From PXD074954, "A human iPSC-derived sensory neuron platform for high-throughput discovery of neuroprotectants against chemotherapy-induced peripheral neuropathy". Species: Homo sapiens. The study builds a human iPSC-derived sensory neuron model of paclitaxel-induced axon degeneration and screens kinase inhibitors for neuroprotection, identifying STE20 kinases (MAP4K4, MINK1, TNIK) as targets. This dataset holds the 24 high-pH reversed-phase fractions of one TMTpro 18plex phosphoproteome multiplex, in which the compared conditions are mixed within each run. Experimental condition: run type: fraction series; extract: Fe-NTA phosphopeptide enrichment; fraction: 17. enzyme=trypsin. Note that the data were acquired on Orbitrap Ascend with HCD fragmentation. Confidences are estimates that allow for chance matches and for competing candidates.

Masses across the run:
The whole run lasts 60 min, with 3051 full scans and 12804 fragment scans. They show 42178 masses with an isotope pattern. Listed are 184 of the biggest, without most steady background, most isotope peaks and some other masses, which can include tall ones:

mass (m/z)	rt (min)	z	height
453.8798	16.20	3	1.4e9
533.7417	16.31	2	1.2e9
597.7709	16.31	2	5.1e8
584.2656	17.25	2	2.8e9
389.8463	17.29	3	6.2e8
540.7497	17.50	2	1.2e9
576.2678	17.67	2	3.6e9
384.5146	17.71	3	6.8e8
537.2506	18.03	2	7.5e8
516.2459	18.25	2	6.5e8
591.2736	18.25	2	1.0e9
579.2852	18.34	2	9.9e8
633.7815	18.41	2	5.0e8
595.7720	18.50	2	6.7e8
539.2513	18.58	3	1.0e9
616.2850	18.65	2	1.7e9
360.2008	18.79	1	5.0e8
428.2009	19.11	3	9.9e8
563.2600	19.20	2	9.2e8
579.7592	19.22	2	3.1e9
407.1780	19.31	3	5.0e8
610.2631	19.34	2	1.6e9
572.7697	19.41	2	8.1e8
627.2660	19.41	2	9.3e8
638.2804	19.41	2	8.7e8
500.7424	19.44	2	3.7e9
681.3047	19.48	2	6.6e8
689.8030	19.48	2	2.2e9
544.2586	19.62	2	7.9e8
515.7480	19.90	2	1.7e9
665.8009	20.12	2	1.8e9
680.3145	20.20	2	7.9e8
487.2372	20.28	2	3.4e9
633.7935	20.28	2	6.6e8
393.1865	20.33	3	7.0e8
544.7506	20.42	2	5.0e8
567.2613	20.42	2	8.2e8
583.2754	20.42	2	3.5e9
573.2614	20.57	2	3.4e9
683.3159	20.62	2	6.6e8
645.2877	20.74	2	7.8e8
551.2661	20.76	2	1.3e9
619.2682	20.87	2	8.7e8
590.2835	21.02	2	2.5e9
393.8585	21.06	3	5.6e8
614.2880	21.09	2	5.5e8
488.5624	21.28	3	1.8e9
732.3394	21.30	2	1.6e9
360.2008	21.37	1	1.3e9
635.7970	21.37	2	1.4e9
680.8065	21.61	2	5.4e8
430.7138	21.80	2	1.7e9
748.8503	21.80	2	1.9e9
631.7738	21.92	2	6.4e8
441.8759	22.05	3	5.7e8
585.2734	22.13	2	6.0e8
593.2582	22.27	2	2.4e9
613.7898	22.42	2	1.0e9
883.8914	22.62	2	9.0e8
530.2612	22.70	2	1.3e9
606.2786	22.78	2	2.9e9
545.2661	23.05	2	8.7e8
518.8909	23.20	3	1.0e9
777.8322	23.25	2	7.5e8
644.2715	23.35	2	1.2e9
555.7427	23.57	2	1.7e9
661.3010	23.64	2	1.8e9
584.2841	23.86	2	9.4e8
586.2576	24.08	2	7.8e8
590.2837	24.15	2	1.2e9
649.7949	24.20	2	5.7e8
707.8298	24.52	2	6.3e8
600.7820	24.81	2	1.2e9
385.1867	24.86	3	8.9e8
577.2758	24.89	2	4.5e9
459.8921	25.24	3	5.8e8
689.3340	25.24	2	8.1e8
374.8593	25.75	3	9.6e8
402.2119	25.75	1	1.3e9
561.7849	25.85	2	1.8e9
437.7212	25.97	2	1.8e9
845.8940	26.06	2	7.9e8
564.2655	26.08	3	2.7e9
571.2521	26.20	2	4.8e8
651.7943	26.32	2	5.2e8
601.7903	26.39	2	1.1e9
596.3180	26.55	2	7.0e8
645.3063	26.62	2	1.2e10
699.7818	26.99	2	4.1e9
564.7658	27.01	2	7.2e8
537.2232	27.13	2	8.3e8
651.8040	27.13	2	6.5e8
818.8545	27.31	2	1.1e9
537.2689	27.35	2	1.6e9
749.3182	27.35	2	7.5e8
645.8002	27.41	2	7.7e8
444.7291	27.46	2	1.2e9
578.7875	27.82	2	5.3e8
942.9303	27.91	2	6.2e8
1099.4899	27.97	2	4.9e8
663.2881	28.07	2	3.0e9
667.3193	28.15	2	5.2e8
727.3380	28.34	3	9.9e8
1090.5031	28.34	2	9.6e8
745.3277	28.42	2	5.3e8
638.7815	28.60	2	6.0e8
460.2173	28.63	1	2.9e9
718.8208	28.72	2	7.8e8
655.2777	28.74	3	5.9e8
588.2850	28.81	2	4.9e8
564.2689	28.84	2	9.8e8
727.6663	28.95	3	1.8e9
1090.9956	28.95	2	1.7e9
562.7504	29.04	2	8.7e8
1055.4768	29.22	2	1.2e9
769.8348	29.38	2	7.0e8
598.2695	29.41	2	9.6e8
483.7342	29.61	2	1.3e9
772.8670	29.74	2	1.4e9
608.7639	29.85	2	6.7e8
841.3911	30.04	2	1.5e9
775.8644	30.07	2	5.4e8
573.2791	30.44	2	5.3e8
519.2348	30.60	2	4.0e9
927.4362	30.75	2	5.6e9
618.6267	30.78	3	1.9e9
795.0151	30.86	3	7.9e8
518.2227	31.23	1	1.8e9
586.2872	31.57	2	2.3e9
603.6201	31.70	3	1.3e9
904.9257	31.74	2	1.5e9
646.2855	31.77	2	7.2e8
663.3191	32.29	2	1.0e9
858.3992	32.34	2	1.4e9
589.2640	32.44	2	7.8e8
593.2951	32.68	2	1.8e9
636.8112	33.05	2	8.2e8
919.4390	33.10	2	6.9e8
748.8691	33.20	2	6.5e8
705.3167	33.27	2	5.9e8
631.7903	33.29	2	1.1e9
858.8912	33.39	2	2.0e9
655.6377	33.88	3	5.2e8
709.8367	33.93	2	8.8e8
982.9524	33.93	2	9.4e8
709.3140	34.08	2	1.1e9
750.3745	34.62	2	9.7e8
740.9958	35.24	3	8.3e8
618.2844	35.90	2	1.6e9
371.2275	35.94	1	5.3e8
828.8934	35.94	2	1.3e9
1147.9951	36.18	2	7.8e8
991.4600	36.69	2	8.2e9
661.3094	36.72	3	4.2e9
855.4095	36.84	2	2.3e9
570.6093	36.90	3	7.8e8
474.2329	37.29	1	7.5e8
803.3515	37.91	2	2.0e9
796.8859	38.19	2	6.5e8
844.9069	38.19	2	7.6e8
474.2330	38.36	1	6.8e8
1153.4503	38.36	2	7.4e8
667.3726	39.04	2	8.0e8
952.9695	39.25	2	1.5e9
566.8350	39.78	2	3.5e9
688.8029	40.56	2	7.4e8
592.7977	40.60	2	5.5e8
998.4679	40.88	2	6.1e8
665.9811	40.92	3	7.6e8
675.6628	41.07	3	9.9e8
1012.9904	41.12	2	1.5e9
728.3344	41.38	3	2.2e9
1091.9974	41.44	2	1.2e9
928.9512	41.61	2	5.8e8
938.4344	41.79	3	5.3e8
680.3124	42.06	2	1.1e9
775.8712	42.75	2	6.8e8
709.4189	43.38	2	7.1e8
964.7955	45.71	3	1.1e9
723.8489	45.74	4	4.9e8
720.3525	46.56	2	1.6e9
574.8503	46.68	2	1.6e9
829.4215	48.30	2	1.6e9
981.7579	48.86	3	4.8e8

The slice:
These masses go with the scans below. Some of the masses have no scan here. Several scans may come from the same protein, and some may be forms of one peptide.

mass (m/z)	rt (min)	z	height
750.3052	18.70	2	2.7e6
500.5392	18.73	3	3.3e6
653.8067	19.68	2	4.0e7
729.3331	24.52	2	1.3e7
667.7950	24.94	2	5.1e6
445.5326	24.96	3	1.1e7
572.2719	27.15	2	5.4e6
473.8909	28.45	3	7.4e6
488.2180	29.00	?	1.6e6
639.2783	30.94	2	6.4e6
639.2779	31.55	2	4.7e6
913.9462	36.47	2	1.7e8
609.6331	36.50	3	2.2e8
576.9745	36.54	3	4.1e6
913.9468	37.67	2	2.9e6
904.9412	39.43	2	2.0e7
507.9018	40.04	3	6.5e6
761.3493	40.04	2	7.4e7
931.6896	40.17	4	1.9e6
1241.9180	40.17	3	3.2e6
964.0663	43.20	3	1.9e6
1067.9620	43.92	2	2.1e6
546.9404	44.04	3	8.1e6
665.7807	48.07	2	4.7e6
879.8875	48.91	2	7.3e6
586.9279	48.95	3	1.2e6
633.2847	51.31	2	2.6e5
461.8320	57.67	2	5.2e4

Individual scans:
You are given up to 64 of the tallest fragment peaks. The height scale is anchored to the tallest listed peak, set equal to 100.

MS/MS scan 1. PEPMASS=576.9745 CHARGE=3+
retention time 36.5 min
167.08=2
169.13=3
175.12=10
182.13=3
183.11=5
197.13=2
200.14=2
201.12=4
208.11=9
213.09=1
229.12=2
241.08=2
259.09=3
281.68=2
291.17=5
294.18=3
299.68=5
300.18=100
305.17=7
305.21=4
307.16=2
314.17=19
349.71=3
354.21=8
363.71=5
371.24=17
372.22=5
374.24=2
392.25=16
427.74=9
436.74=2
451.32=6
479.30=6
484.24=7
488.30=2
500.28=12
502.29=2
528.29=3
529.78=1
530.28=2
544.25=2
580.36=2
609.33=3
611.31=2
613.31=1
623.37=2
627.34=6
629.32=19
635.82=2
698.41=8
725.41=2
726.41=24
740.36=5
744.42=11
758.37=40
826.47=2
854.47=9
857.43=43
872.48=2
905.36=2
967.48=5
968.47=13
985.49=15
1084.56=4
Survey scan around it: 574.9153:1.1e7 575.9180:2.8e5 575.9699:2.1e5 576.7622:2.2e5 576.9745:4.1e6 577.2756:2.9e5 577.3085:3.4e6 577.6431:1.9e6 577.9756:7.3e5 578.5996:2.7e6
Ions assigned: 175.12 [y1 +R], 371.24 [y3 +PV], 500.28 [y4 +E], 629.32 [y5 +E], 758.37 [y6 +E], 857.43 [y7 +V], 985.49 [y8 +Q], 1084.56 [y9 +V], 392.25 [b1 +[+304.2071]-S], 744.42 [b5], 872.48 [b6 +Q], 354.21 [y3-NH3], 611.31 [y5-H2O], 740.36 [y6-H2O], 967.48 [y8-H2O], 968.47 [y8-NH3], 484.24 [y8-H2O++], 530.28 [b3-H2O], 627.34 [b4-H2O], 726.41 [b5-H2O], 854.47 [b6-H2O], 169.13 [PV-CO internal], 197.13 [PV internal], 201.12 [VE-CO internal], 229.12 [VE internal], 241.08 [EE-H2O internal], 259.09 [EE internal], 305.21 [intact tag]
Putative peptide: [+304.2071]-SS[-18.0106]SPVQVEEEPVR (confidence 0.40); else [+304.2071]-SSS[-18.0106]PVQVEEEPVR (confidence 0.40)
The doubt is over which residue is modified.
From: Phosphatase and actin regulator 4 (PHACTR4, Q8IZ21)

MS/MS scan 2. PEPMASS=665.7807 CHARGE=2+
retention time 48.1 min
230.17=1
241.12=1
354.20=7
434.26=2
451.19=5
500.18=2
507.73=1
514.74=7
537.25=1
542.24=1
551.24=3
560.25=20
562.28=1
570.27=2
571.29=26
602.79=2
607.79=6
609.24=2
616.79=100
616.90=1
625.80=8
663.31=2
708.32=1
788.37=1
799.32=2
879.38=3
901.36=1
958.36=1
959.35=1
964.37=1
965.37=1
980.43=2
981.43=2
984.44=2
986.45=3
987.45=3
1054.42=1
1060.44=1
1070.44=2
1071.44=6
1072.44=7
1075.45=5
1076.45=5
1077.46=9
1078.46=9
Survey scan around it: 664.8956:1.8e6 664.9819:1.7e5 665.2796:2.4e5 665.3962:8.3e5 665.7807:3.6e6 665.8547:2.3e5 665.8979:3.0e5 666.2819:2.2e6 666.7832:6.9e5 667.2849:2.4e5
Ions assigned: no assignments
Putative peptide: unknown

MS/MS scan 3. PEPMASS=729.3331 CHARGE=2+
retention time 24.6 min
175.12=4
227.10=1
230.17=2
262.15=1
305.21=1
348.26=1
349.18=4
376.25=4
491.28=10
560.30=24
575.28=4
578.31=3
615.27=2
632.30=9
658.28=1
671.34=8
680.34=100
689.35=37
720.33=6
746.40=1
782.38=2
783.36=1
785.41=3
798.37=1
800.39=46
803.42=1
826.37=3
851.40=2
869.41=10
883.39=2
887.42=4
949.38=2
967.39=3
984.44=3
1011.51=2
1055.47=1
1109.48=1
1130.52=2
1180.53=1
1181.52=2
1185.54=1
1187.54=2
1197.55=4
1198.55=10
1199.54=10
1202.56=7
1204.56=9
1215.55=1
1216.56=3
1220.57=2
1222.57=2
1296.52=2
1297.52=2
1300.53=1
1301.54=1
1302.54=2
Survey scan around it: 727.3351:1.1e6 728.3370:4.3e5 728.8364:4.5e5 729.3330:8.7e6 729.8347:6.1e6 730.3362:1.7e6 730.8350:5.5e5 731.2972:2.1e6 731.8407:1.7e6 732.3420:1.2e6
Ions assigned: 175.12 [y1 +R], 262.15 [y2 +S], 349.18 [y3 +S], 575.28 [y5 +PE], 632.30 [y6 +G], 800.39 [y8 +PA], 967.39 [y9 +S[+79.9663]], 376.25 [b1 +[+304.2071]-A], 491.28 [b2 +D], 658.28 [b3 +S[+79.9663]], 826.37 [b5 +PA], 883.39 [b6 +G], 1109.48 [b8 +PE], 615.27 [y6-NH3], 782.38 [y8-H2O], 783.36 [y8-NH3], 869.41 [y9-H3PO4], 949.38 [y9-H2O], 984.44 [y10-H3PO4], 560.30 [b3-H3PO4], 785.41 [b6-H3PO4], 1011.51 [b8-H3PO4], 348.26 [a1], 798.37 [a5], 680.34 [parent-H3PO4++], 720.33 [parent-H2O++], 227.10 [PE internal], 305.21 [intact tag]
Putative peptide: [+304.2071]-ADS[+79.9663]PAGPESSR (confidence 0.99)
From: Centrosomal protein of 170 kDa protein B (CEP170B, Q9Y4F5)

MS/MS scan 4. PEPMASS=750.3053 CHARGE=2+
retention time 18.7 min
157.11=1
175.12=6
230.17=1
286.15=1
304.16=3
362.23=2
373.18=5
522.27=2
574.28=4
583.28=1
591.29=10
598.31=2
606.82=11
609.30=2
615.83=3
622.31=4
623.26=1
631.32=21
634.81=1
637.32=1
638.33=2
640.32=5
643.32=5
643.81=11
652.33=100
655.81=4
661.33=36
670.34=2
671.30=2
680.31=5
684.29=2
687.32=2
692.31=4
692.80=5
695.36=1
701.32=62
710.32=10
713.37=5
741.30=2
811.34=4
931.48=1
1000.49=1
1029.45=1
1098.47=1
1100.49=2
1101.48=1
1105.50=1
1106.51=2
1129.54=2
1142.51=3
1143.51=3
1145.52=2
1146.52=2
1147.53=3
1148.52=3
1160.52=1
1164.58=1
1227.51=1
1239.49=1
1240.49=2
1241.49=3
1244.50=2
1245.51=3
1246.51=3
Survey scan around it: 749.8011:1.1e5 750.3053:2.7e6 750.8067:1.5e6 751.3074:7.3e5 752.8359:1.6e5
Ions assigned: 175.12 [y1 +R], 304.16 [y2 +E], 811.34 [y6], 362.23 [b1 +[+304.2071]-G], 522.27 [b2 +C[+57.0215]], 1029.45 [b6], 157.11 [y1-H2O], 286.15 [y2-H2O], 373.18 [y3-H3PO4], 713.37 [y6-H3PO4], 591.29 [b3-H3PO4], 931.48 [b6-H3PO4], 1098.47 [b7-H3PO4], 1227.51 [b8-H3PO4], 701.32 [parent-H3PO4++], 741.30 [parent-H2O++]
Putative peptide: [+304.2071]-GC[+57.0215]S[+79.9663]PSRS[+79.9663]ER (confidence 0.98)
From: Pericentrin (PCNT, O95613)

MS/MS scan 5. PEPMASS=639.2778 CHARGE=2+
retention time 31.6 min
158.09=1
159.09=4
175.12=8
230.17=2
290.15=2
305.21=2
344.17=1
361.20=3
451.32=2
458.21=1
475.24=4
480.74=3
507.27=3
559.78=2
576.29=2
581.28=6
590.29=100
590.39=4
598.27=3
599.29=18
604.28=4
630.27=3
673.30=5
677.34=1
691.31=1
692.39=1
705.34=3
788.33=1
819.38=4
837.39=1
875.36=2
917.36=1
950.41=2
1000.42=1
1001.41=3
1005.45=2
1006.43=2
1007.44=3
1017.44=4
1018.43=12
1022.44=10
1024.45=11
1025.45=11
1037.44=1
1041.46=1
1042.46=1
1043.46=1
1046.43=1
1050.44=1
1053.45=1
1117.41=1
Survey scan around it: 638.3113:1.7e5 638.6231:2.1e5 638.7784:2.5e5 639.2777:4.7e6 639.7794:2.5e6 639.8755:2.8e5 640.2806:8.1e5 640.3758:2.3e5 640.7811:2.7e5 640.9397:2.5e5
Ions assigned: 175.12 [y1 +R], 361.20 [y2 +W], 475.24 [y3 +N], 604.28 [y4 +E], 507.27 [b2 +[+304.2071]-SD], 917.36 [b5 +S[+79.9663]EN], 158.09 [y1-NH3], 344.17 [y2-NH3], 458.21 [y3-NH3], 673.30 [y5-H3PO4], 788.33 [y6-H3PO4], 576.29 [b3-H3PO4], 705.34 [b4-H3PO4], 819.38 [b5-H3PO4], 1005.45 [b6-H3PO4], 590.29 [parent-H3PO4++], 630.27 [parent-H2O++], 159.09 [Imm-W], 305.21 [intact tag]
Putative peptide: [+304.2071]-SDS[+79.9663]ENWR (confidence 0.95)
From: GRB10-interacting GYF protein 1 (GIGYF1, O75420)

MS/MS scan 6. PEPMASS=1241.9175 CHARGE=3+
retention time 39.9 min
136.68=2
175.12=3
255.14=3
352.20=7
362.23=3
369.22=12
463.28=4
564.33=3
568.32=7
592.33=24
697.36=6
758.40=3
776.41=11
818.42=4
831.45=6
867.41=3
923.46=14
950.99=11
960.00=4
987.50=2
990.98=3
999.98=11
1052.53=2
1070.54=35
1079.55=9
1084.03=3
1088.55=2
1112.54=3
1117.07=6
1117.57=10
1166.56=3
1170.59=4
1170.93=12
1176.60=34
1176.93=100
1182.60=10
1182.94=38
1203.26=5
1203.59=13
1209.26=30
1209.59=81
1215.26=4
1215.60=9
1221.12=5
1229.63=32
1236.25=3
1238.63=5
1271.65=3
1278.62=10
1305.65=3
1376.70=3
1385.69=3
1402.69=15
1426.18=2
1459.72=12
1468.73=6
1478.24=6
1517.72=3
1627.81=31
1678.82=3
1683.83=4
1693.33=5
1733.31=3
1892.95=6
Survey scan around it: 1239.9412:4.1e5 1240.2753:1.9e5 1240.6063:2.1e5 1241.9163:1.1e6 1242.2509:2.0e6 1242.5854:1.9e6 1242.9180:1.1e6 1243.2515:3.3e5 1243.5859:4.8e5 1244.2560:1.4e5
Ions assigned: 175.12 [y1 +R], 369.22 [y3 +PP], 568.32 [y5 +AQ], 697.36 [y6 +E], 923.46 [y8 +PE], 1079.55 [y10 +GV], 1305.65 [y12 +PE], 1402.69 [y13 +P], 1459.72 [y14 +G], 1627.81 [y16 +PA], 1278.62 [y24++], 362.23 [b1 +[+304.2071]-G], 463.28 [b2 +T], 592.33 [b3 +E], 776.41 [b5 +PS], 987.50 [b8 +PGG], 867.41 [b14++], 255.14 [y2-NH3], 352.20 [y3-NH3], 1892.95 [y19-H3PO4], 1117.07 [y22-H3PO4++], 1229.63 [y24-H3PO4++], 1517.72 [y30-H3PO4++], 758.40 [b5-H2O], 1070.54 [b9-H3PO4], 818.42 [b14-H3PO4++], 999.98 [b17-H3PO4++], 1084.03 [b19-H3PO4++], 1112.54 [b20-H3PO4++], 1209.59 [b22-H3PO4++], 564.33 [a3], 1209.26 [parent-H3PO4+++], 1236.25 [parent-NH3+++], 1117.57 [y22-H3PO4++ isotope]
Putative peptide: [+304.2071]-GTEPSPGGT[+79.9663]PQPSRPVS[+79.9663]PAGPPEGVPEEAQPPR (confidence 0.98)
From: B-cell CLL/lymphoma 7 protein family member C (BCL7C, Q8WUZ0)

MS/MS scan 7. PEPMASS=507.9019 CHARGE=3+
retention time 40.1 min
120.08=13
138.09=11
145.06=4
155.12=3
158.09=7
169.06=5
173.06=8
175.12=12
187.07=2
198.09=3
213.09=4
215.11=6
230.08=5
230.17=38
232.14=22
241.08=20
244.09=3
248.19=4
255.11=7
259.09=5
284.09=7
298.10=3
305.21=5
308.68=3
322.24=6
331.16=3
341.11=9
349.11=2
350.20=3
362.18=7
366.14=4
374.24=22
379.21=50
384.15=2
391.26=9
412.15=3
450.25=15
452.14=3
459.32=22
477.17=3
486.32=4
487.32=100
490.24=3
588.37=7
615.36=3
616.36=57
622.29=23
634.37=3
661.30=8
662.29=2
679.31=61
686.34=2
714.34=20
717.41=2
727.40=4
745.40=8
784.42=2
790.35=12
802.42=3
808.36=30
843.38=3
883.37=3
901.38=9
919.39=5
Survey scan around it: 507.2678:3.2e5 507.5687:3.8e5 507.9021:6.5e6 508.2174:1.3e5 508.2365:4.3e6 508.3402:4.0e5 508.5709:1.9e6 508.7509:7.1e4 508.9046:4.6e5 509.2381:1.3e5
Ions assigned: 175.12 [y1 +R], 232.14 [y2 +G], 379.21 [y3 +F], 450.25 [y4 +A], 622.29 [y6 +DG], 679.31 [y7 +G], 808.36 [y8 +E], 714.34 [b3 +[+304.2071]-S[+79.9663]IE], 843.38 [b4 +E], 158.09 [y1-NH3], 215.11 [y2-NH3], 362.18 [y3-NH3], 490.24 [y5-NH3], 661.30 [y7-H2O], 662.29 [y7-NH3], 331.16 [y7-H2O++], 790.35 [y8-H2O], 919.39 [y9-H2O], 487.32 [b2-H3PO4], 616.36 [b3-H3PO4], 745.40 [b4-H3PO4], 802.42 [b5-H3PO4], 686.34 [a3], 145.06 [GD-CO internal], 169.06 [EG-H2O internal], 173.06 [GD internal], 187.07 [EG internal], 230.08 [GDG internal], 241.08 [EE-H2O internal], 244.09 [DGA internal], 259.09 [EE internal], 120.08 [Imm-F], 305.21 [intact tag]
Putative peptide: [+304.2071]-S[+79.9663]IEEGDGAFGR (confidence 0.99)
From: GRB10-interacting GYF protein 1 (GIGYF1, O75420)

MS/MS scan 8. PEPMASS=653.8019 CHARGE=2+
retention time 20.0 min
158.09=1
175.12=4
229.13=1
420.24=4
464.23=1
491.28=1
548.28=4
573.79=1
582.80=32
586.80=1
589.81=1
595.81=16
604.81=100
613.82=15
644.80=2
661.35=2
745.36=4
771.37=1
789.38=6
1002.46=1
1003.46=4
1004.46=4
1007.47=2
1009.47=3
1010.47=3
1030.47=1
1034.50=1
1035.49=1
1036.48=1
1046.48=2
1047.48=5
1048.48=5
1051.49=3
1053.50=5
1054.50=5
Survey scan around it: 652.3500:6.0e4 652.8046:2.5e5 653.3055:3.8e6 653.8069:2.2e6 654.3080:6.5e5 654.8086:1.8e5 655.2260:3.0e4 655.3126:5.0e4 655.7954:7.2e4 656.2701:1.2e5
Ions assigned: 175.12 [y1 +R], 548.28 [y6], 420.24 [b1 +[+304.2071]-D], 491.28 [b2 +A], 158.09 [y1-NH3], 229.13 [y2-NH3], 789.38 [y9-H3PO4], 661.35 [b4-H3PO4], 1034.50 [b9-H3PO4], 604.81 [parent-H3PO4++], 644.80 [parent-H2O++]
Putative peptide: [+304.2071]-DATS[+79.9663]SGGTAR (confidence 0.60); else [+304.2071]-DAT[+79.9663]SSGGTAR (confidence 0.25)
The doubt is over which residue is modified.
From: Phosphatase and actin regulator 4 (PHACTR4, Q8IZ21)

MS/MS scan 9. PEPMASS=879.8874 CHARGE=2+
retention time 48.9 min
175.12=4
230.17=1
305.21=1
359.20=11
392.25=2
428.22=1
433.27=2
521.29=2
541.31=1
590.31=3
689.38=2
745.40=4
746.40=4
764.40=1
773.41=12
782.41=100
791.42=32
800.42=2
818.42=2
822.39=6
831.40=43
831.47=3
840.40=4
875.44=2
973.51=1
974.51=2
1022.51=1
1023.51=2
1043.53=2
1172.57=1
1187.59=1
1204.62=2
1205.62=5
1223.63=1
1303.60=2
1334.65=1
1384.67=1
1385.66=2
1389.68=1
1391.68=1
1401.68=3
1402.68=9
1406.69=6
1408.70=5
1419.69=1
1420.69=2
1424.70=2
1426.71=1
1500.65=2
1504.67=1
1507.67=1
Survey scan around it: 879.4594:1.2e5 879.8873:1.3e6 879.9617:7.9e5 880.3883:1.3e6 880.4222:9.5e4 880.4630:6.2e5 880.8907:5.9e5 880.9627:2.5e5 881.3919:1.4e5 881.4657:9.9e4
Ions assigned: 175.12 [y1 +R], 359.20 [y3 +PS], 392.25 [b1 +[+304.2071]-S], 521.29 [b2 +E], 428.22 [y4-H3PO4], 541.31 [y5-H3PO4], 745.40 [y7-H3PO4], 973.51 [y9-H3PO4], 590.31 [b3-H3PO4], 689.38 [b4-H3PO4], 818.42 [b5-H3PO4], 875.44 [b6-H3PO4], 1022.51 [b7-H3PO4], 305.21 [intact tag]
Putative peptide: [+304.2071]-SES[+79.9663]VEGFLS[+79.9663]PSR (confidence 0.90)
From: Calmodulin-regulated spectrin-associated protein 2 (CAMSAP2, Q08AD1)

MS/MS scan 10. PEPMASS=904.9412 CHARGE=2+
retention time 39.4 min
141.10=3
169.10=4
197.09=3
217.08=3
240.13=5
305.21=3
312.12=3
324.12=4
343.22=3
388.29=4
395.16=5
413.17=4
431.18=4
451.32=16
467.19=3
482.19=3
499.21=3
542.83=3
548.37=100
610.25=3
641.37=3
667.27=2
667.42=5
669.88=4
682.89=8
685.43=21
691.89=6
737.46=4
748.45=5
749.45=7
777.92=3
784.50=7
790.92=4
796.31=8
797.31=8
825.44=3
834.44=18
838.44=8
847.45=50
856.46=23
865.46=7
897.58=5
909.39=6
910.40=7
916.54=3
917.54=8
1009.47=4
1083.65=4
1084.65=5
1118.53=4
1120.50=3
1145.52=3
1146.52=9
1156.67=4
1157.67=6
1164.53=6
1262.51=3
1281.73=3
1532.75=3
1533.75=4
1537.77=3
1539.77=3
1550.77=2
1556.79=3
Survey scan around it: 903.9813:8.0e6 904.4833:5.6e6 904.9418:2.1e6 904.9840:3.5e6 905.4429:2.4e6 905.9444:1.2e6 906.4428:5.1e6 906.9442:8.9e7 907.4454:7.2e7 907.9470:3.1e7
Ions assigned: 451.32 [y1 +K[+304.2071]], 548.37 [y2 +P], 685.43 [y3 +H], 784.50 [y4 +V], 897.58 [y5 +L], 1083.65 [y7 +GE], 431.18 [b4], 667.42 [y3-H2O], 197.09 [b2-H2O], 312.12 [b3-H2O], 413.17 [b4-H2O], 305.21 [intact tag], 1084.65 [y7 isotope]
Putative peptide: [+42.0106]-ATDTS[+79.9663]QGELVHPK[+304.2071] (confidence 0.75); else [+42.0106]-AT[+79.9663]DTSQGELVHPK[+304.2071] (confidence 0.10); else [+42.0106]-ATDT[+79.9663]SQGELVHPK[+304.2071] (confidence 0.10)
The doubt is over which residue is modified.
From: Heterochromatin protein 1-binding protein 3 (HP1BP3, Q5SSJ5)

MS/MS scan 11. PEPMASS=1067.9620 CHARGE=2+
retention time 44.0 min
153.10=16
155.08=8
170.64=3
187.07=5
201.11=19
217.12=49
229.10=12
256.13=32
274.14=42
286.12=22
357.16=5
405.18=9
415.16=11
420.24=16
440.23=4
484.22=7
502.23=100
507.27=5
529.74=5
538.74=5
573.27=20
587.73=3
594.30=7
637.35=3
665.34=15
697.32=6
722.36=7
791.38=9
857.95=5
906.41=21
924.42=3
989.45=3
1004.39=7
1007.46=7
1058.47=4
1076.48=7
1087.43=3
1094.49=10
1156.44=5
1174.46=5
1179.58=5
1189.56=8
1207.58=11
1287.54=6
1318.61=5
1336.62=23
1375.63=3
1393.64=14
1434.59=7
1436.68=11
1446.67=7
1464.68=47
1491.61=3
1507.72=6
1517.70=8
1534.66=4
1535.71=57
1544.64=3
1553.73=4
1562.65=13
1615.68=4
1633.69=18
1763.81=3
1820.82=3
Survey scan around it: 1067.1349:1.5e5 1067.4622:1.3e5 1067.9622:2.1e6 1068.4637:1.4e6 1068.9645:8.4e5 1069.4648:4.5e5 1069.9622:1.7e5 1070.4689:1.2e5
Ions assigned: 217.12 [y2 +PT], 274.14 [y3 +G], 405.18 [y4 +M], 502.23 [y5 +P], 573.27 [y6 +A], 420.24 [b1 +[+304.2071]-D], 507.27 [b2 +S], 594.30 [b3 +S], 665.34 [b4 +A], 722.36 [b5 +G], 1004.39 [b7 +S[+79.9663]D], 1434.59 [b11], 1491.61 [b12 +G], 1562.65 [b13 +A], 1633.69 [b14 +A], 256.13 [y3-H2O], 484.22 [y5-H2O], 791.38 [b6-H3PO4], 906.41 [b7-H3PO4], 1007.46 [b8-H3PO4], 1087.43 [b8-H2O], 1094.49 [b9-H3PO4], 1174.46 [b9-H2O], 1207.58 [b10-H3PO4], 1287.54 [b10-H2O], 1336.62 [b11-H3PO4], 1393.64 [b12-H3PO4], 1464.68 [b13-H3PO4], 1544.64 [b13-H2O], 1535.71 [b14-H3PO4], 1615.68 [b14-H2O], 1763.81 [b16-H3PO4], 1820.82 [b17-H3PO4], 637.35 [a4], 1534.66 [a13], 155.08 [GP internal], 187.07 [EG internal], 201.11 [PM-CO internal], 229.10 [PM internal], 286.12 [PMG internal], 357.16 [APMG internal]
Putative peptide: [+304.2071]-DSSAGS[+79.9663]DTSLEGAAPMGPT (confidence 0.95)
From: NAD(+) hydrolase SARM1 (SARM1, Q6SZW1)

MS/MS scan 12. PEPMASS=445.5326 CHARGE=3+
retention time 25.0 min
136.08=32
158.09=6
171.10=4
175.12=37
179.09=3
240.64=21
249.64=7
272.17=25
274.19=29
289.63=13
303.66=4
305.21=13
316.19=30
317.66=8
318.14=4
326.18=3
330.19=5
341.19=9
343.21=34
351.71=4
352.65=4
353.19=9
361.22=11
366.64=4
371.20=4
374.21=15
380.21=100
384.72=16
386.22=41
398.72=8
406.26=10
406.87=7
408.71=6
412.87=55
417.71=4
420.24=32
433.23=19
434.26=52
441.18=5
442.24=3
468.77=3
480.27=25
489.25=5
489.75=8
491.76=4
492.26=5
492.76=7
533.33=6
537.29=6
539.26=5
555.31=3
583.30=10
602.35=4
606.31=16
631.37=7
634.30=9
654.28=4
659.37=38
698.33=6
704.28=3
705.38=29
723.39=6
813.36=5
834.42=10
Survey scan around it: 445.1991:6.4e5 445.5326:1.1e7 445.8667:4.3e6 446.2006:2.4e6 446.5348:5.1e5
Ions assigned: 175.12 [y1 +R], 274.19 [y2 +V], 441.18 [y3 +S[+79.9663]], 289.63 [y4++ +H], 318.14 [y5++ +G], 434.26 [b1 +[+304.2071]-E], 533.33 [b2 +V], 158.09 [y1-NH3], 343.21 [y3-H3PO4], 480.27 [y4-H3PO4], 240.64 [y4-H3PO4++], 537.29 [y5-H3PO4], 704.28 [y6-H3PO4], 352.65 [y6-H3PO4++], 602.35 [b3-H3PO4], 659.37 [b4-H3PO4], 398.72 [b5-H3PO4++], 406.26 [a1], 412.87 [parent-H3PO4+++], 305.21 [intact tag]
Putative peptide: [+304.2071]-EVS[+79.9663]GHS[+79.9663]VR (confidence 0.99)
From: SAFB-like transcription modulator (SLTM, Q9NWH9)

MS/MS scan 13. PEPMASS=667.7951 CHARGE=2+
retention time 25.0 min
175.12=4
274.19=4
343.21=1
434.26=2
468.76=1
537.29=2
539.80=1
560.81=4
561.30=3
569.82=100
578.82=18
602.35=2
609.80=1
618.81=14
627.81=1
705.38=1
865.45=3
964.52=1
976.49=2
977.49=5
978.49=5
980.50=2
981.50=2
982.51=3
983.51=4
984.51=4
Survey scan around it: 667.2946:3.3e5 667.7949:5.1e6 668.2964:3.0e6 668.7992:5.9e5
The same neutral mass as scan 12, at another charge and at about the same time. The peaks in common include scan 12's b1, y1 and y2.
Ions assigned: 175.12 [y1 +R], 274.19 [y2 +V], 434.26 [b1 +[+304.2071]-E], 343.21 [y3-H3PO4], 537.29 [y5-H3PO4], 602.35 [b3-H3PO4], 618.81 [parent-H3PO4++]
Putative peptide: [+304.2071]-EVS[+79.9663]GHS[+79.9663]VR (confidence 0.90)
From: SAFB-like transcription modulator (SLTM, Q9NWH9)

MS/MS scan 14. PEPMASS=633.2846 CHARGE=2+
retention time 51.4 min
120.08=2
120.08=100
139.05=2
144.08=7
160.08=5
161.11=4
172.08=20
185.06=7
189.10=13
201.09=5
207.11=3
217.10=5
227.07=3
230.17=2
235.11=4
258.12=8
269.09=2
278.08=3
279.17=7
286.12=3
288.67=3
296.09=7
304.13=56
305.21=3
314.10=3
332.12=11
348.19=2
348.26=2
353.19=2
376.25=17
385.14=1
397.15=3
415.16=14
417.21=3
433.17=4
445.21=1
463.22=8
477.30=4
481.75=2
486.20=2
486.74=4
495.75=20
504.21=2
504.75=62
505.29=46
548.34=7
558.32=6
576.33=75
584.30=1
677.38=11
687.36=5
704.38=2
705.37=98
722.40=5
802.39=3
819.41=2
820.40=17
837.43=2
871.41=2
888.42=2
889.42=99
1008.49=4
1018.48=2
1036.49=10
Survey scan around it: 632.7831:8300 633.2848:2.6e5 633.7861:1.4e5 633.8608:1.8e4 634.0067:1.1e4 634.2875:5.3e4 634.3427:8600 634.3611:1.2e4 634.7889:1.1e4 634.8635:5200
Ions assigned: 279.17 [y2 +FL], 376.25 [b1 +[+304.2071]-A], 505.29 [b2 +E], 576.33 [b3 +A], 705.37 [b4 +E], 820.40 [b5 +D], 348.19 [y3-H3PO4], 463.22 [y4-H3PO4], 558.32 [b3-H2O], 687.36 [b4-H2O], 802.39 [b5-H2O], 889.42 [b6-H3PO4], 1036.49 [b7-H3PO4], 348.26 [a1], 477.30 [a2], 548.34 [a3], 677.38 [a4], 584.30 [parent-H3PO4++], 201.09 [EA internal], 120.08 [Imm-F], 305.21 [intact tag]
Putative peptide: [+304.2071]-AEAEDS[+79.9663]FL (confidence 0.99)
From: Platelet-derived growth factor receptor beta (PDGFRB, P09619)

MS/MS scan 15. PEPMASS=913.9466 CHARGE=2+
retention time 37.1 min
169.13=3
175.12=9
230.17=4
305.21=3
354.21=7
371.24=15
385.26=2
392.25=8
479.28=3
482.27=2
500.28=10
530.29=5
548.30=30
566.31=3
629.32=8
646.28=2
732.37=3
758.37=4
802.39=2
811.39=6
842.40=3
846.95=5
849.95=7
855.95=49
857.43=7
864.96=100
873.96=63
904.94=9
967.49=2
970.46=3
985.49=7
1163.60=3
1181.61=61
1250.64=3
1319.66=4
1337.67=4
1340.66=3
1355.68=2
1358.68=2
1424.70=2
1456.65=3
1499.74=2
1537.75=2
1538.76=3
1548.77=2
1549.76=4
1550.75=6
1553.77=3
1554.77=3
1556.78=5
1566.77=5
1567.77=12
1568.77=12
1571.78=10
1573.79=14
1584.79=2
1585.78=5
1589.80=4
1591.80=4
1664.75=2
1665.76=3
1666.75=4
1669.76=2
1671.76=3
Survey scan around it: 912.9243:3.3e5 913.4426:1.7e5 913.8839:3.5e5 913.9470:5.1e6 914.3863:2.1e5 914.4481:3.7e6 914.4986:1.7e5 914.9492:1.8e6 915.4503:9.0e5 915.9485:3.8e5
Ions assigned: 175.12 [y1 +R], 371.24 [y3 +PV], 500.28 [y4 +E], 629.32 [y5 +E], 758.37 [y6 +E], 857.43 [y7 +V], 985.49 [y8 +Q], 1181.61 [y10 +PV], 392.25 [b1 +[+304.2071]-S], 479.28 [b2 +S], 646.28 [b3 +S[+79.9663]], 842.40 [b5 +PV], 970.46 [b6 +Q], 1456.65 [b10], 354.21 [y3-NH3], 482.27 [y4-H2O], 967.49 [y8-H2O], 1163.60 [y10-H2O], 1250.64 [y11-H3PO4], 1337.67 [y12-H3PO4], 548.30 [b3-H3PO4], 1358.68 [b10-H3PO4], 864.96 [parent-H3PO4++], 904.94 [parent-H2O++], 305.21 [intact tag]
Putative peptide: [+304.2071]-SSS[+79.9663]PVQVEEEPVR (confidence 0.99)
From: Phosphatase and actin regulator 4 (PHACTR4, Q8IZ21)

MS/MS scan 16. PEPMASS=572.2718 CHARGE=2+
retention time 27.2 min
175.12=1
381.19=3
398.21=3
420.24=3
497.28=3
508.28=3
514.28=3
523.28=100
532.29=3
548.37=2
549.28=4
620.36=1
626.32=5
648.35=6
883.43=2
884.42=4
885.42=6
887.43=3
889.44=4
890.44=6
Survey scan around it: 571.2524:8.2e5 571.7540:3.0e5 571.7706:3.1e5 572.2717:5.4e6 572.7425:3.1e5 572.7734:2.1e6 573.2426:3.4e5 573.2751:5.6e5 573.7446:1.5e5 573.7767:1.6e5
Ions assigned: 175.12 [y1 +R], 420.24 [b1 +[+304.2071]-D], 549.28 [b2 +E], 648.35 [b3 +V], 398.21 [y4-H3PO4], 497.28 [y5-H3PO4], 626.32 [y6-H3PO4], 620.36 [a3], 523.28 [parent-H3PO4++]
Putative peptide: [+304.2071]-DEVPGS[+79.9663]R (confidence 0.98)
From: Pericentrin (PCNT, O95613)

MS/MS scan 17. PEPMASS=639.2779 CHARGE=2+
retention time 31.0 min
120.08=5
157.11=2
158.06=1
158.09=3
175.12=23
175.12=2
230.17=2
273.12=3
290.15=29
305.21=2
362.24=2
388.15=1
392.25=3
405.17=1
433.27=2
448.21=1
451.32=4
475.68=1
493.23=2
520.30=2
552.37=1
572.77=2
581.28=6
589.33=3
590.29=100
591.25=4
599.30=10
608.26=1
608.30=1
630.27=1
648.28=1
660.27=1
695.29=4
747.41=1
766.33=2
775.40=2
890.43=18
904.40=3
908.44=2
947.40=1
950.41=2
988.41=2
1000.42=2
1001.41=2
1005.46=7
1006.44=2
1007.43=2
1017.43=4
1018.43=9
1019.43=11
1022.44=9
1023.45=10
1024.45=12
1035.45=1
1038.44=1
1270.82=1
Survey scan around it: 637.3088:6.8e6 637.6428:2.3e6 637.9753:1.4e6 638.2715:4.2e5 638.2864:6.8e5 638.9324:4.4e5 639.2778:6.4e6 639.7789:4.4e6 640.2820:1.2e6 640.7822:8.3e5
Ions assigned: 175.12 [y1 +R], 290.15 [y2 +D], 405.17 [y3 +D], 591.25 [y4 +W], 392.25 [b1 +[+304.2071]-S], 520.30 [b2 +Q], 988.41 [b5 +S[+79.9663]WD], 157.11 [y1-H2O], 158.09 [y1-NH3], 273.12 [y2-NH3], 388.15 [y3-NH3], 660.27 [y5-H3PO4], 589.33 [b3-H3PO4], 775.40 [b4-H3PO4], 890.43 [b5-H3PO4], 1005.46 [b6-H3PO4], 590.29 [parent-H3PO4++], 630.27 [parent-H2O++], 305.21 [intact tag]
Putative peptide: [+304.2071]-SQS[+79.9663]WDDR (confidence 0.99)
From: GRB10-interacting GYF protein 1 (GIGYF1, O75420)

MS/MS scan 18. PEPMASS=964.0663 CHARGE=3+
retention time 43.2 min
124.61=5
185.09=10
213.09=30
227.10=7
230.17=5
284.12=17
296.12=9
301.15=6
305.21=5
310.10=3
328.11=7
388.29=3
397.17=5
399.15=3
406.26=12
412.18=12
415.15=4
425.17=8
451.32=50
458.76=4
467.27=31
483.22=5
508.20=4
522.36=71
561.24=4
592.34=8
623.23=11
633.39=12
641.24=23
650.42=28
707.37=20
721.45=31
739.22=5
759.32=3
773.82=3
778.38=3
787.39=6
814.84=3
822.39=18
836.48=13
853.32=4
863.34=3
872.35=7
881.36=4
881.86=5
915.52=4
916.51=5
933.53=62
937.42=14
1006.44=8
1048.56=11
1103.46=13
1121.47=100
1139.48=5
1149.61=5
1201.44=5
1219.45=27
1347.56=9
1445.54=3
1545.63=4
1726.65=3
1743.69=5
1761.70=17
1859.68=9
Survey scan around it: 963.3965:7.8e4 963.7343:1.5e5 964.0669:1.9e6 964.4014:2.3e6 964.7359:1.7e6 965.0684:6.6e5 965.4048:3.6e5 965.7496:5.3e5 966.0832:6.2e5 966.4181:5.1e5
Ions assigned: 451.32 [y1 +K[+304.2071]], 522.36 [y2 +A], 650.42 [y3 +Q], 721.45 [y4 +A], 836.48 [y5 +D], 933.53 [y6 +P], 467.27 [y6++], 1048.56 [y7 +D], 1149.61 [y8 +T], 406.26 [b1 +[+304.2071]-T], 592.34 [b2 +W], 707.37 [b3 +D], 822.39 [b4 +D], 937.42 [b5 +D], 1219.45 [b7 +S[+79.9663]D], 1445.54 [b9 +PE], 633.39 [y3-NH3], 915.52 [y6-H2O], 916.51 [y6-NH3], 458.76 [y6-NH3++], 787.39 [y12-H3PO4++], 1006.44 [b6-H3PO4], 1121.47 [b7-H3PO4], 1201.44 [b7-H2O], 1347.56 [b9-H3PO4], 1859.68 [b13-H3PO4], 185.09 [DP-CO internal], 213.09 [DP internal], 227.10 [PE internal], 284.12 [PDA internal], 328.11 [DPD internal], 399.15 [DPDA internal], 412.18 [PDAQ internal], 483.22 [PDAQA internal], 739.22 [PES[+79.9663]ETD internal], 305.21 [intact tag]
Putative peptide: [+304.2071]-TWDDDS[+79.9663]DPES[+79.9663]ETDPDAQAK[+304.2071] (confidence 0.95)
From: F-box/WD repeat-containing protein 9 (FBXW9, Q5XUX1)

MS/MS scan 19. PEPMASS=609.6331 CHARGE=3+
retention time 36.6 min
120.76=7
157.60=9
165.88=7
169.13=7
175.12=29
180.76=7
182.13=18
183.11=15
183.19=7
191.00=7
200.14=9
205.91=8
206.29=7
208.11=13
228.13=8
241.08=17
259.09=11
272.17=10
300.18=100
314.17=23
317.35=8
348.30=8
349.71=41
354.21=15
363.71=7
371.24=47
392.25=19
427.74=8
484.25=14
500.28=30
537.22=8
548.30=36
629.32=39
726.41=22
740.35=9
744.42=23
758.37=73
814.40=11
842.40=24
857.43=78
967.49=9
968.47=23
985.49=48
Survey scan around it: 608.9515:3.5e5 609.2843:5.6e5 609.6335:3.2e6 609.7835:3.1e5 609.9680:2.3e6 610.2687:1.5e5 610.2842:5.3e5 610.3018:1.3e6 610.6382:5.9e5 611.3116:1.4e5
The same neutral mass as scan 15, in a different charge state and at about the same time. Recurring here: scan 15's b5, y1, y3, y4, y5, y6, y7 and y8.
Ions assigned: 175.12 [y1 +R], 371.24 [y3 +PV], 500.28 [y4 +E], 629.32 [y5 +E], 758.37 [y6 +E], 857.43 [y7 +V], 985.49 [y8 +Q], 392.25 [b1 +[+304.2071]-S], 842.40 [b5], 354.21 [y3-NH3], 740.35 [y6-H2O], 967.49 [y8-H2O], 968.47 [y8-NH3], 484.25 [y8-H2O++], 548.30 [b3-H3PO4], 744.42 [b5-H3PO4], 814.40 [a5], 200.14 [VQ-CO internal], 228.13 [VQ internal], 241.08 [EE-H2O internal], 259.09 [EE internal]
Putative peptide: [+304.2071]-SSS[+79.9663]PVQVEEEPVR (confidence 0.75); else [+304.2071]-SS[+79.9663]SPVQVEEEPVR (confidence 0.20)
The doubt is over which residue is modified.
From: Phosphatase and actin regulator 4 (PHACTR4, Q8IZ21)

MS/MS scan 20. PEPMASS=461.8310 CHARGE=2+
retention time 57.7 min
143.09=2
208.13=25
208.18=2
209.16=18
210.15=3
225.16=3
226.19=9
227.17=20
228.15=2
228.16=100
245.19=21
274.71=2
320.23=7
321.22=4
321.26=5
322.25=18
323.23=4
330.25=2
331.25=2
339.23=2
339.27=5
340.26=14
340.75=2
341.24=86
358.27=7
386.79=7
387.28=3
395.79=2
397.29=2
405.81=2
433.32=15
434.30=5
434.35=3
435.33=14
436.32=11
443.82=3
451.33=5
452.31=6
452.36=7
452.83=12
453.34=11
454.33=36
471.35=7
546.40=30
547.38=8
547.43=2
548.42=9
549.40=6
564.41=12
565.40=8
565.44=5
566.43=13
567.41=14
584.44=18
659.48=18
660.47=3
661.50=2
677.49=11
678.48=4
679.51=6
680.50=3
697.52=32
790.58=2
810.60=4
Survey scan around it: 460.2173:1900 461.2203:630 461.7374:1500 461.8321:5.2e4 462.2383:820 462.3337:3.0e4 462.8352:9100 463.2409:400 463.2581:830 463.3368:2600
Ions assigned: no assignments
Putative peptide: no reliable match

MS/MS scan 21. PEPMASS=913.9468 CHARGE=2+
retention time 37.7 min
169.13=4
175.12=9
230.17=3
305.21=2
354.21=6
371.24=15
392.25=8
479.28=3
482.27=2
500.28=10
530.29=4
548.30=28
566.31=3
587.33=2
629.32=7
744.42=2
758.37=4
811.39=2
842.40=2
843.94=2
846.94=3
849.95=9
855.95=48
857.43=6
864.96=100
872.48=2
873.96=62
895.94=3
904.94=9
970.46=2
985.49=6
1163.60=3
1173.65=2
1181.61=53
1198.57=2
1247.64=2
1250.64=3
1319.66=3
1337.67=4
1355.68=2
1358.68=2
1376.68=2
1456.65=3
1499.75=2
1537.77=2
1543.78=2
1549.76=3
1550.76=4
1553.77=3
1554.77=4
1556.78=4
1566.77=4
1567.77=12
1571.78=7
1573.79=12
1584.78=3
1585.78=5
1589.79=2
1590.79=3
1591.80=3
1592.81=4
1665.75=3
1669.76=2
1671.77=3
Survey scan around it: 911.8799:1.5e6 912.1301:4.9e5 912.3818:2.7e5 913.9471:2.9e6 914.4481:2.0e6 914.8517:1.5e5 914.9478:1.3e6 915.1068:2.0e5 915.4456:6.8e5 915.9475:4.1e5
The same precursor as scan 15. Shared peaks include scan 15's y1, y3, y4, y5, y6, y7, y8 and y10.
Ions assigned: 175.12 [y1 +R], 371.24 [y3 +PV], 500.28 [y4 +E], 629.32 [y5 +E], 758.37 [y6 +E], 857.43 [y7 +V], 985.49 [y8 +Q], 1181.61 [y10 +PV], 392.25 [b1 +[+304.2071]-S], 479.28 [b2 +S], 842.40 [b5 +S[+79.9663]PV], 970.46 [b6 +Q], 1198.57 [b8 +VE], 1456.65 [b10 +EE], 354.21 [y3-NH3], 482.27 [y4-H2O], 1163.60 [y10-H2O], 1250.64 [y11-H3PO4], 1337.67 [y12-H3PO4], 548.30 [b3-H3PO4], 744.42 [b5-H3PO4], 872.48 [b6-H3PO4], 1358.68 [b10-H3PO4], 864.96 [parent-H3PO4++], 904.94 [parent-H2O++], 305.21 [intact tag]
Putative peptide: [+304.2071]-SSS[+79.9663]PVQVEEEPVR (confidence 0.99)
From: Phosphatase and actin regulator 4 (PHACTR4, Q8IZ21)

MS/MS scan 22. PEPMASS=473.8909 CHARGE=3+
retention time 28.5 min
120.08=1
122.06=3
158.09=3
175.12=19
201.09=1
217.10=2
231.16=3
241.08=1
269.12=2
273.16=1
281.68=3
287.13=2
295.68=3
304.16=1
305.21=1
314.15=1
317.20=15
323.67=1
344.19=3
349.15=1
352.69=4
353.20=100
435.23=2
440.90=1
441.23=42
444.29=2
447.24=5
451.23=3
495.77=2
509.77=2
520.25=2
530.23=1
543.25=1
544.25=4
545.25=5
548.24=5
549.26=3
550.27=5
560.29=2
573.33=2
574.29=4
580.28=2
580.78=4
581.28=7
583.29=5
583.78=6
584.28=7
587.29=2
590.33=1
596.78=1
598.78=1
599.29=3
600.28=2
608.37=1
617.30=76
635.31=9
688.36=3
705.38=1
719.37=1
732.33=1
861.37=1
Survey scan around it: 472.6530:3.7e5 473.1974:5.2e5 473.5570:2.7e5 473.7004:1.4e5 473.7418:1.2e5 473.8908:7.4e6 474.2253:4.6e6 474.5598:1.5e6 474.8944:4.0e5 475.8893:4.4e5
Ions assigned: 175.12 [y1 +R], 304.16 [y2 +E], 451.23 [y3 +F], 231.16 [b1++ +[+304.2071]-R], 295.68 [b2++ +E], 705.38 [b3 +D], 353.20 [b3++], 158.09 [y1-NH3], 287.13 [y2-NH3], 520.25 [y4-H3PO4], 617.30 [y5-H3PO4], 732.33 [y6-H3PO4], 861.37 [y7-H3PO4], 573.33 [b2-NH3], 688.36 [b3-NH3], 344.19 [b3-H2O++], 509.77 [b6-H3PO4++], 574.29 [b7-H3PO4++], 441.23 [parent-H3PO4+++], 120.08 [Imm-F], 305.21 [intact tag]
Putative peptide: [+304.2071]-REDPS[+79.9663]FER (confidence 0.99)
From: SAFB-like transcription modulator (SLTM, Q9NWH9)

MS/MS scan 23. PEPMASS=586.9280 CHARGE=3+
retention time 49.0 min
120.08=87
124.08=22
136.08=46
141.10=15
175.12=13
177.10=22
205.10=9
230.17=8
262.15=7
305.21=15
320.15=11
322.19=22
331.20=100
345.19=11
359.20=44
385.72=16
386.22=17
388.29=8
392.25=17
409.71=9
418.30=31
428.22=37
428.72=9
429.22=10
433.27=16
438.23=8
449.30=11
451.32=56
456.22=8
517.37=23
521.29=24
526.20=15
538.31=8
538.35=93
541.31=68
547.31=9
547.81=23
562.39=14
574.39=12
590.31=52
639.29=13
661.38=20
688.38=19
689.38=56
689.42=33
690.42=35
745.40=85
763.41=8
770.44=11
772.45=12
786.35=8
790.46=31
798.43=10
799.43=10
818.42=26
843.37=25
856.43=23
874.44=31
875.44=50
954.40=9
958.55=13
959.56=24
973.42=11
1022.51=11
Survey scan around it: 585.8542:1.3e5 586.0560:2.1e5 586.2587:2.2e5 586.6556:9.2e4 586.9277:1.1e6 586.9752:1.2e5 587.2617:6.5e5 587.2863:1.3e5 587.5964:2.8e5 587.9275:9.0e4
The same neutral mass as scan 9, in a different charge state and at about the same time. Recurring here: that scan's b1, b2, y1 and y3.
Ions assigned: 175.12 [y1 +R], 262.15 [y2 +S], 359.20 [y3 +P], 526.20 [y4 +S[+79.9663]], 639.29 [y5 +L], 320.15 [y5++], 786.35 [y6 +F], 843.37 [y7 +G], 392.25 [b1 +[+304.2071]-S], 521.29 [b2 +E], 973.42 [b6], 428.22 [y4-H3PO4], 541.31 [y5-H3PO4], 688.38 [y6-H3PO4], 745.40 [y7-H3PO4], 874.44 [y8-H3PO4], 954.40 [y8-H2O], 590.31 [b3-H3PO4], 689.38 [b4-H3PO4], 818.42 [b5-H3PO4], 875.44 [b6-H3PO4], 1022.51 [b7-H3PO4], 177.10 [GF-CO internal], 205.10 [GF internal], 120.08 [Imm-F], 305.21 [intact tag]
Putative peptide: [+304.2071]-SES[+79.9663]VEGFLS[+79.9663]PSR (confidence 0.99)
From: Calmodulin-regulated spectrin-associated protein 2 (CAMSAP2, Q08AD1)

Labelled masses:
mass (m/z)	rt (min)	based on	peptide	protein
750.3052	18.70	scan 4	[+304.2071]-GC[+57.0215]S[+79.9663]PSRS[+79.9663]ER	PCNT
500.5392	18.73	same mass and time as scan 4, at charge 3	[+304.2071]-GC[+57.0215]S[+79.9663]PSRS[+79.9663]ER	PCNT
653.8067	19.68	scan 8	[+304.2071]-DATS[+79.9663]SGGTAR (site uncertain)	PHACTR4
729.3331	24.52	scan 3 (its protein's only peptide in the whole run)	[+304.2071]-ADS[+79.9663]PAGPESSR	CEP170B (rests on one peptide)
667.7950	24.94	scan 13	[+304.2071]-EVS[+79.9663]GHS[+79.9663]VR	SLTM
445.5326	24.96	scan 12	[+304.2071]-EVS[+79.9663]GHS[+79.9663]VR	SLTM
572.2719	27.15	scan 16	[+304.2071]-DEVPGS[+79.9663]R	PCNT
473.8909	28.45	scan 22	[+304.2071]-REDPS[+79.9663]FER	SLTM
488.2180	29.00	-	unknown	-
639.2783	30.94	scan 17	[+304.2071]-SQS[+79.9663]WDDR	GIGYF1
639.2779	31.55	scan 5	[+304.2071]-SDS[+79.9663]ENWR	GIGYF1
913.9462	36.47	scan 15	[+304.2071]-SSS[+79.9663]PVQVEEEPVR	PHACTR4
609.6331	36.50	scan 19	[+304.2071]-SSS[+79.9663]PVQVEEEPVR (site uncertain)	PHACTR4
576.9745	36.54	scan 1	[+304.2071]-SS[-18.0106]SPVQVEEEPVR (site uncertain)	PHACTR4
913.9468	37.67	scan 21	[+304.2071]-SSS[+79.9663]PVQVEEEPVR	PHACTR4
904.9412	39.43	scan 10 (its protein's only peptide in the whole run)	[+42.0106]-ATDTS[+79.9663]QGELVHPK[+304.2071] (site uncertain)	HP1BP3 (rests on one peptide)
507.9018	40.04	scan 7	[+304.2071]-S[+79.9663]IEEGDGAFGR	GIGYF1
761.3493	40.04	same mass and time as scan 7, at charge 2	[+304.2071]-S[+79.9663]IEEGDGAFGR	GIGYF1
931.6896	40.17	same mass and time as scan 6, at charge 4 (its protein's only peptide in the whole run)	[+304.2071]-GTEPSPGGT[+79.9663]PQPSRPVS[+79.9663]PAGPPEGVPEEAQPPR	BCL7C (rests on one peptide)
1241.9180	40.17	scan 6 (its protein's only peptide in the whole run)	[+304.2071]-GTEPSPGGT[+79.9663]PQPSRPVS[+79.9663]PAGPPEGVPEEAQPPR	BCL7C (rests on one peptide)
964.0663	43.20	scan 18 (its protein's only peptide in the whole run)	[+304.2071]-TWDDDS[+79.9663]DPES[+79.9663]ETDPDAQAK[+304.2071]	FBXW9 (rests on one peptide)
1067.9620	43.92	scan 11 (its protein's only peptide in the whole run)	[+304.2071]-DSSAGS[+79.9663]DTSLEGAAPMGPT	SARM1 (rests on one peptide)
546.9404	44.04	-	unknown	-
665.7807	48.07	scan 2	unknown	-
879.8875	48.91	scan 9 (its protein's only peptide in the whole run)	[+304.2071]-SES[+79.9663]VEGFLS[+79.9663]PSR	CAMSAP2 (rests on one peptide)
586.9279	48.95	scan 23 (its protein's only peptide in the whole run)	[+304.2071]-SES[+79.9663]VEGFLS[+79.9663]PSR	CAMSAP2 (rests on one peptide)
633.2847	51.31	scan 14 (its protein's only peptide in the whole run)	[+304.2071]-AEAEDS[+79.9663]FL	PDGFRB (rests on one peptide)
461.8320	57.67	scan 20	unknown	-

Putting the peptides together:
- Scans 1, 8, 15, 19 and 21: 2 peptides of Phosphatase and actin regulator 4 (PHACTR4, Q8IZ21). These scans cover residues 116-128 and 188-197 of its 702 residues.
- Scans 4 and 16: 2 peptides of Pericentrin (PCNT, O95613). These scans cover residues 2945-2951 and 3087-3095 of its 3336 residues.
- Scans 5, 7 and 17: 3 peptides of GRB10-interacting GYF protein 1 (GIGYF1, O75420). These scans cover residues 137-147, 155-161 and 193-199 of its 1035 residues.
- Scans 12, 13 and 22: 2 peptides of SAFB-like transcription modulator (SLTM, Q9NWH9). These scans cover residues 811-818 and 907-914 of its 1034 residues.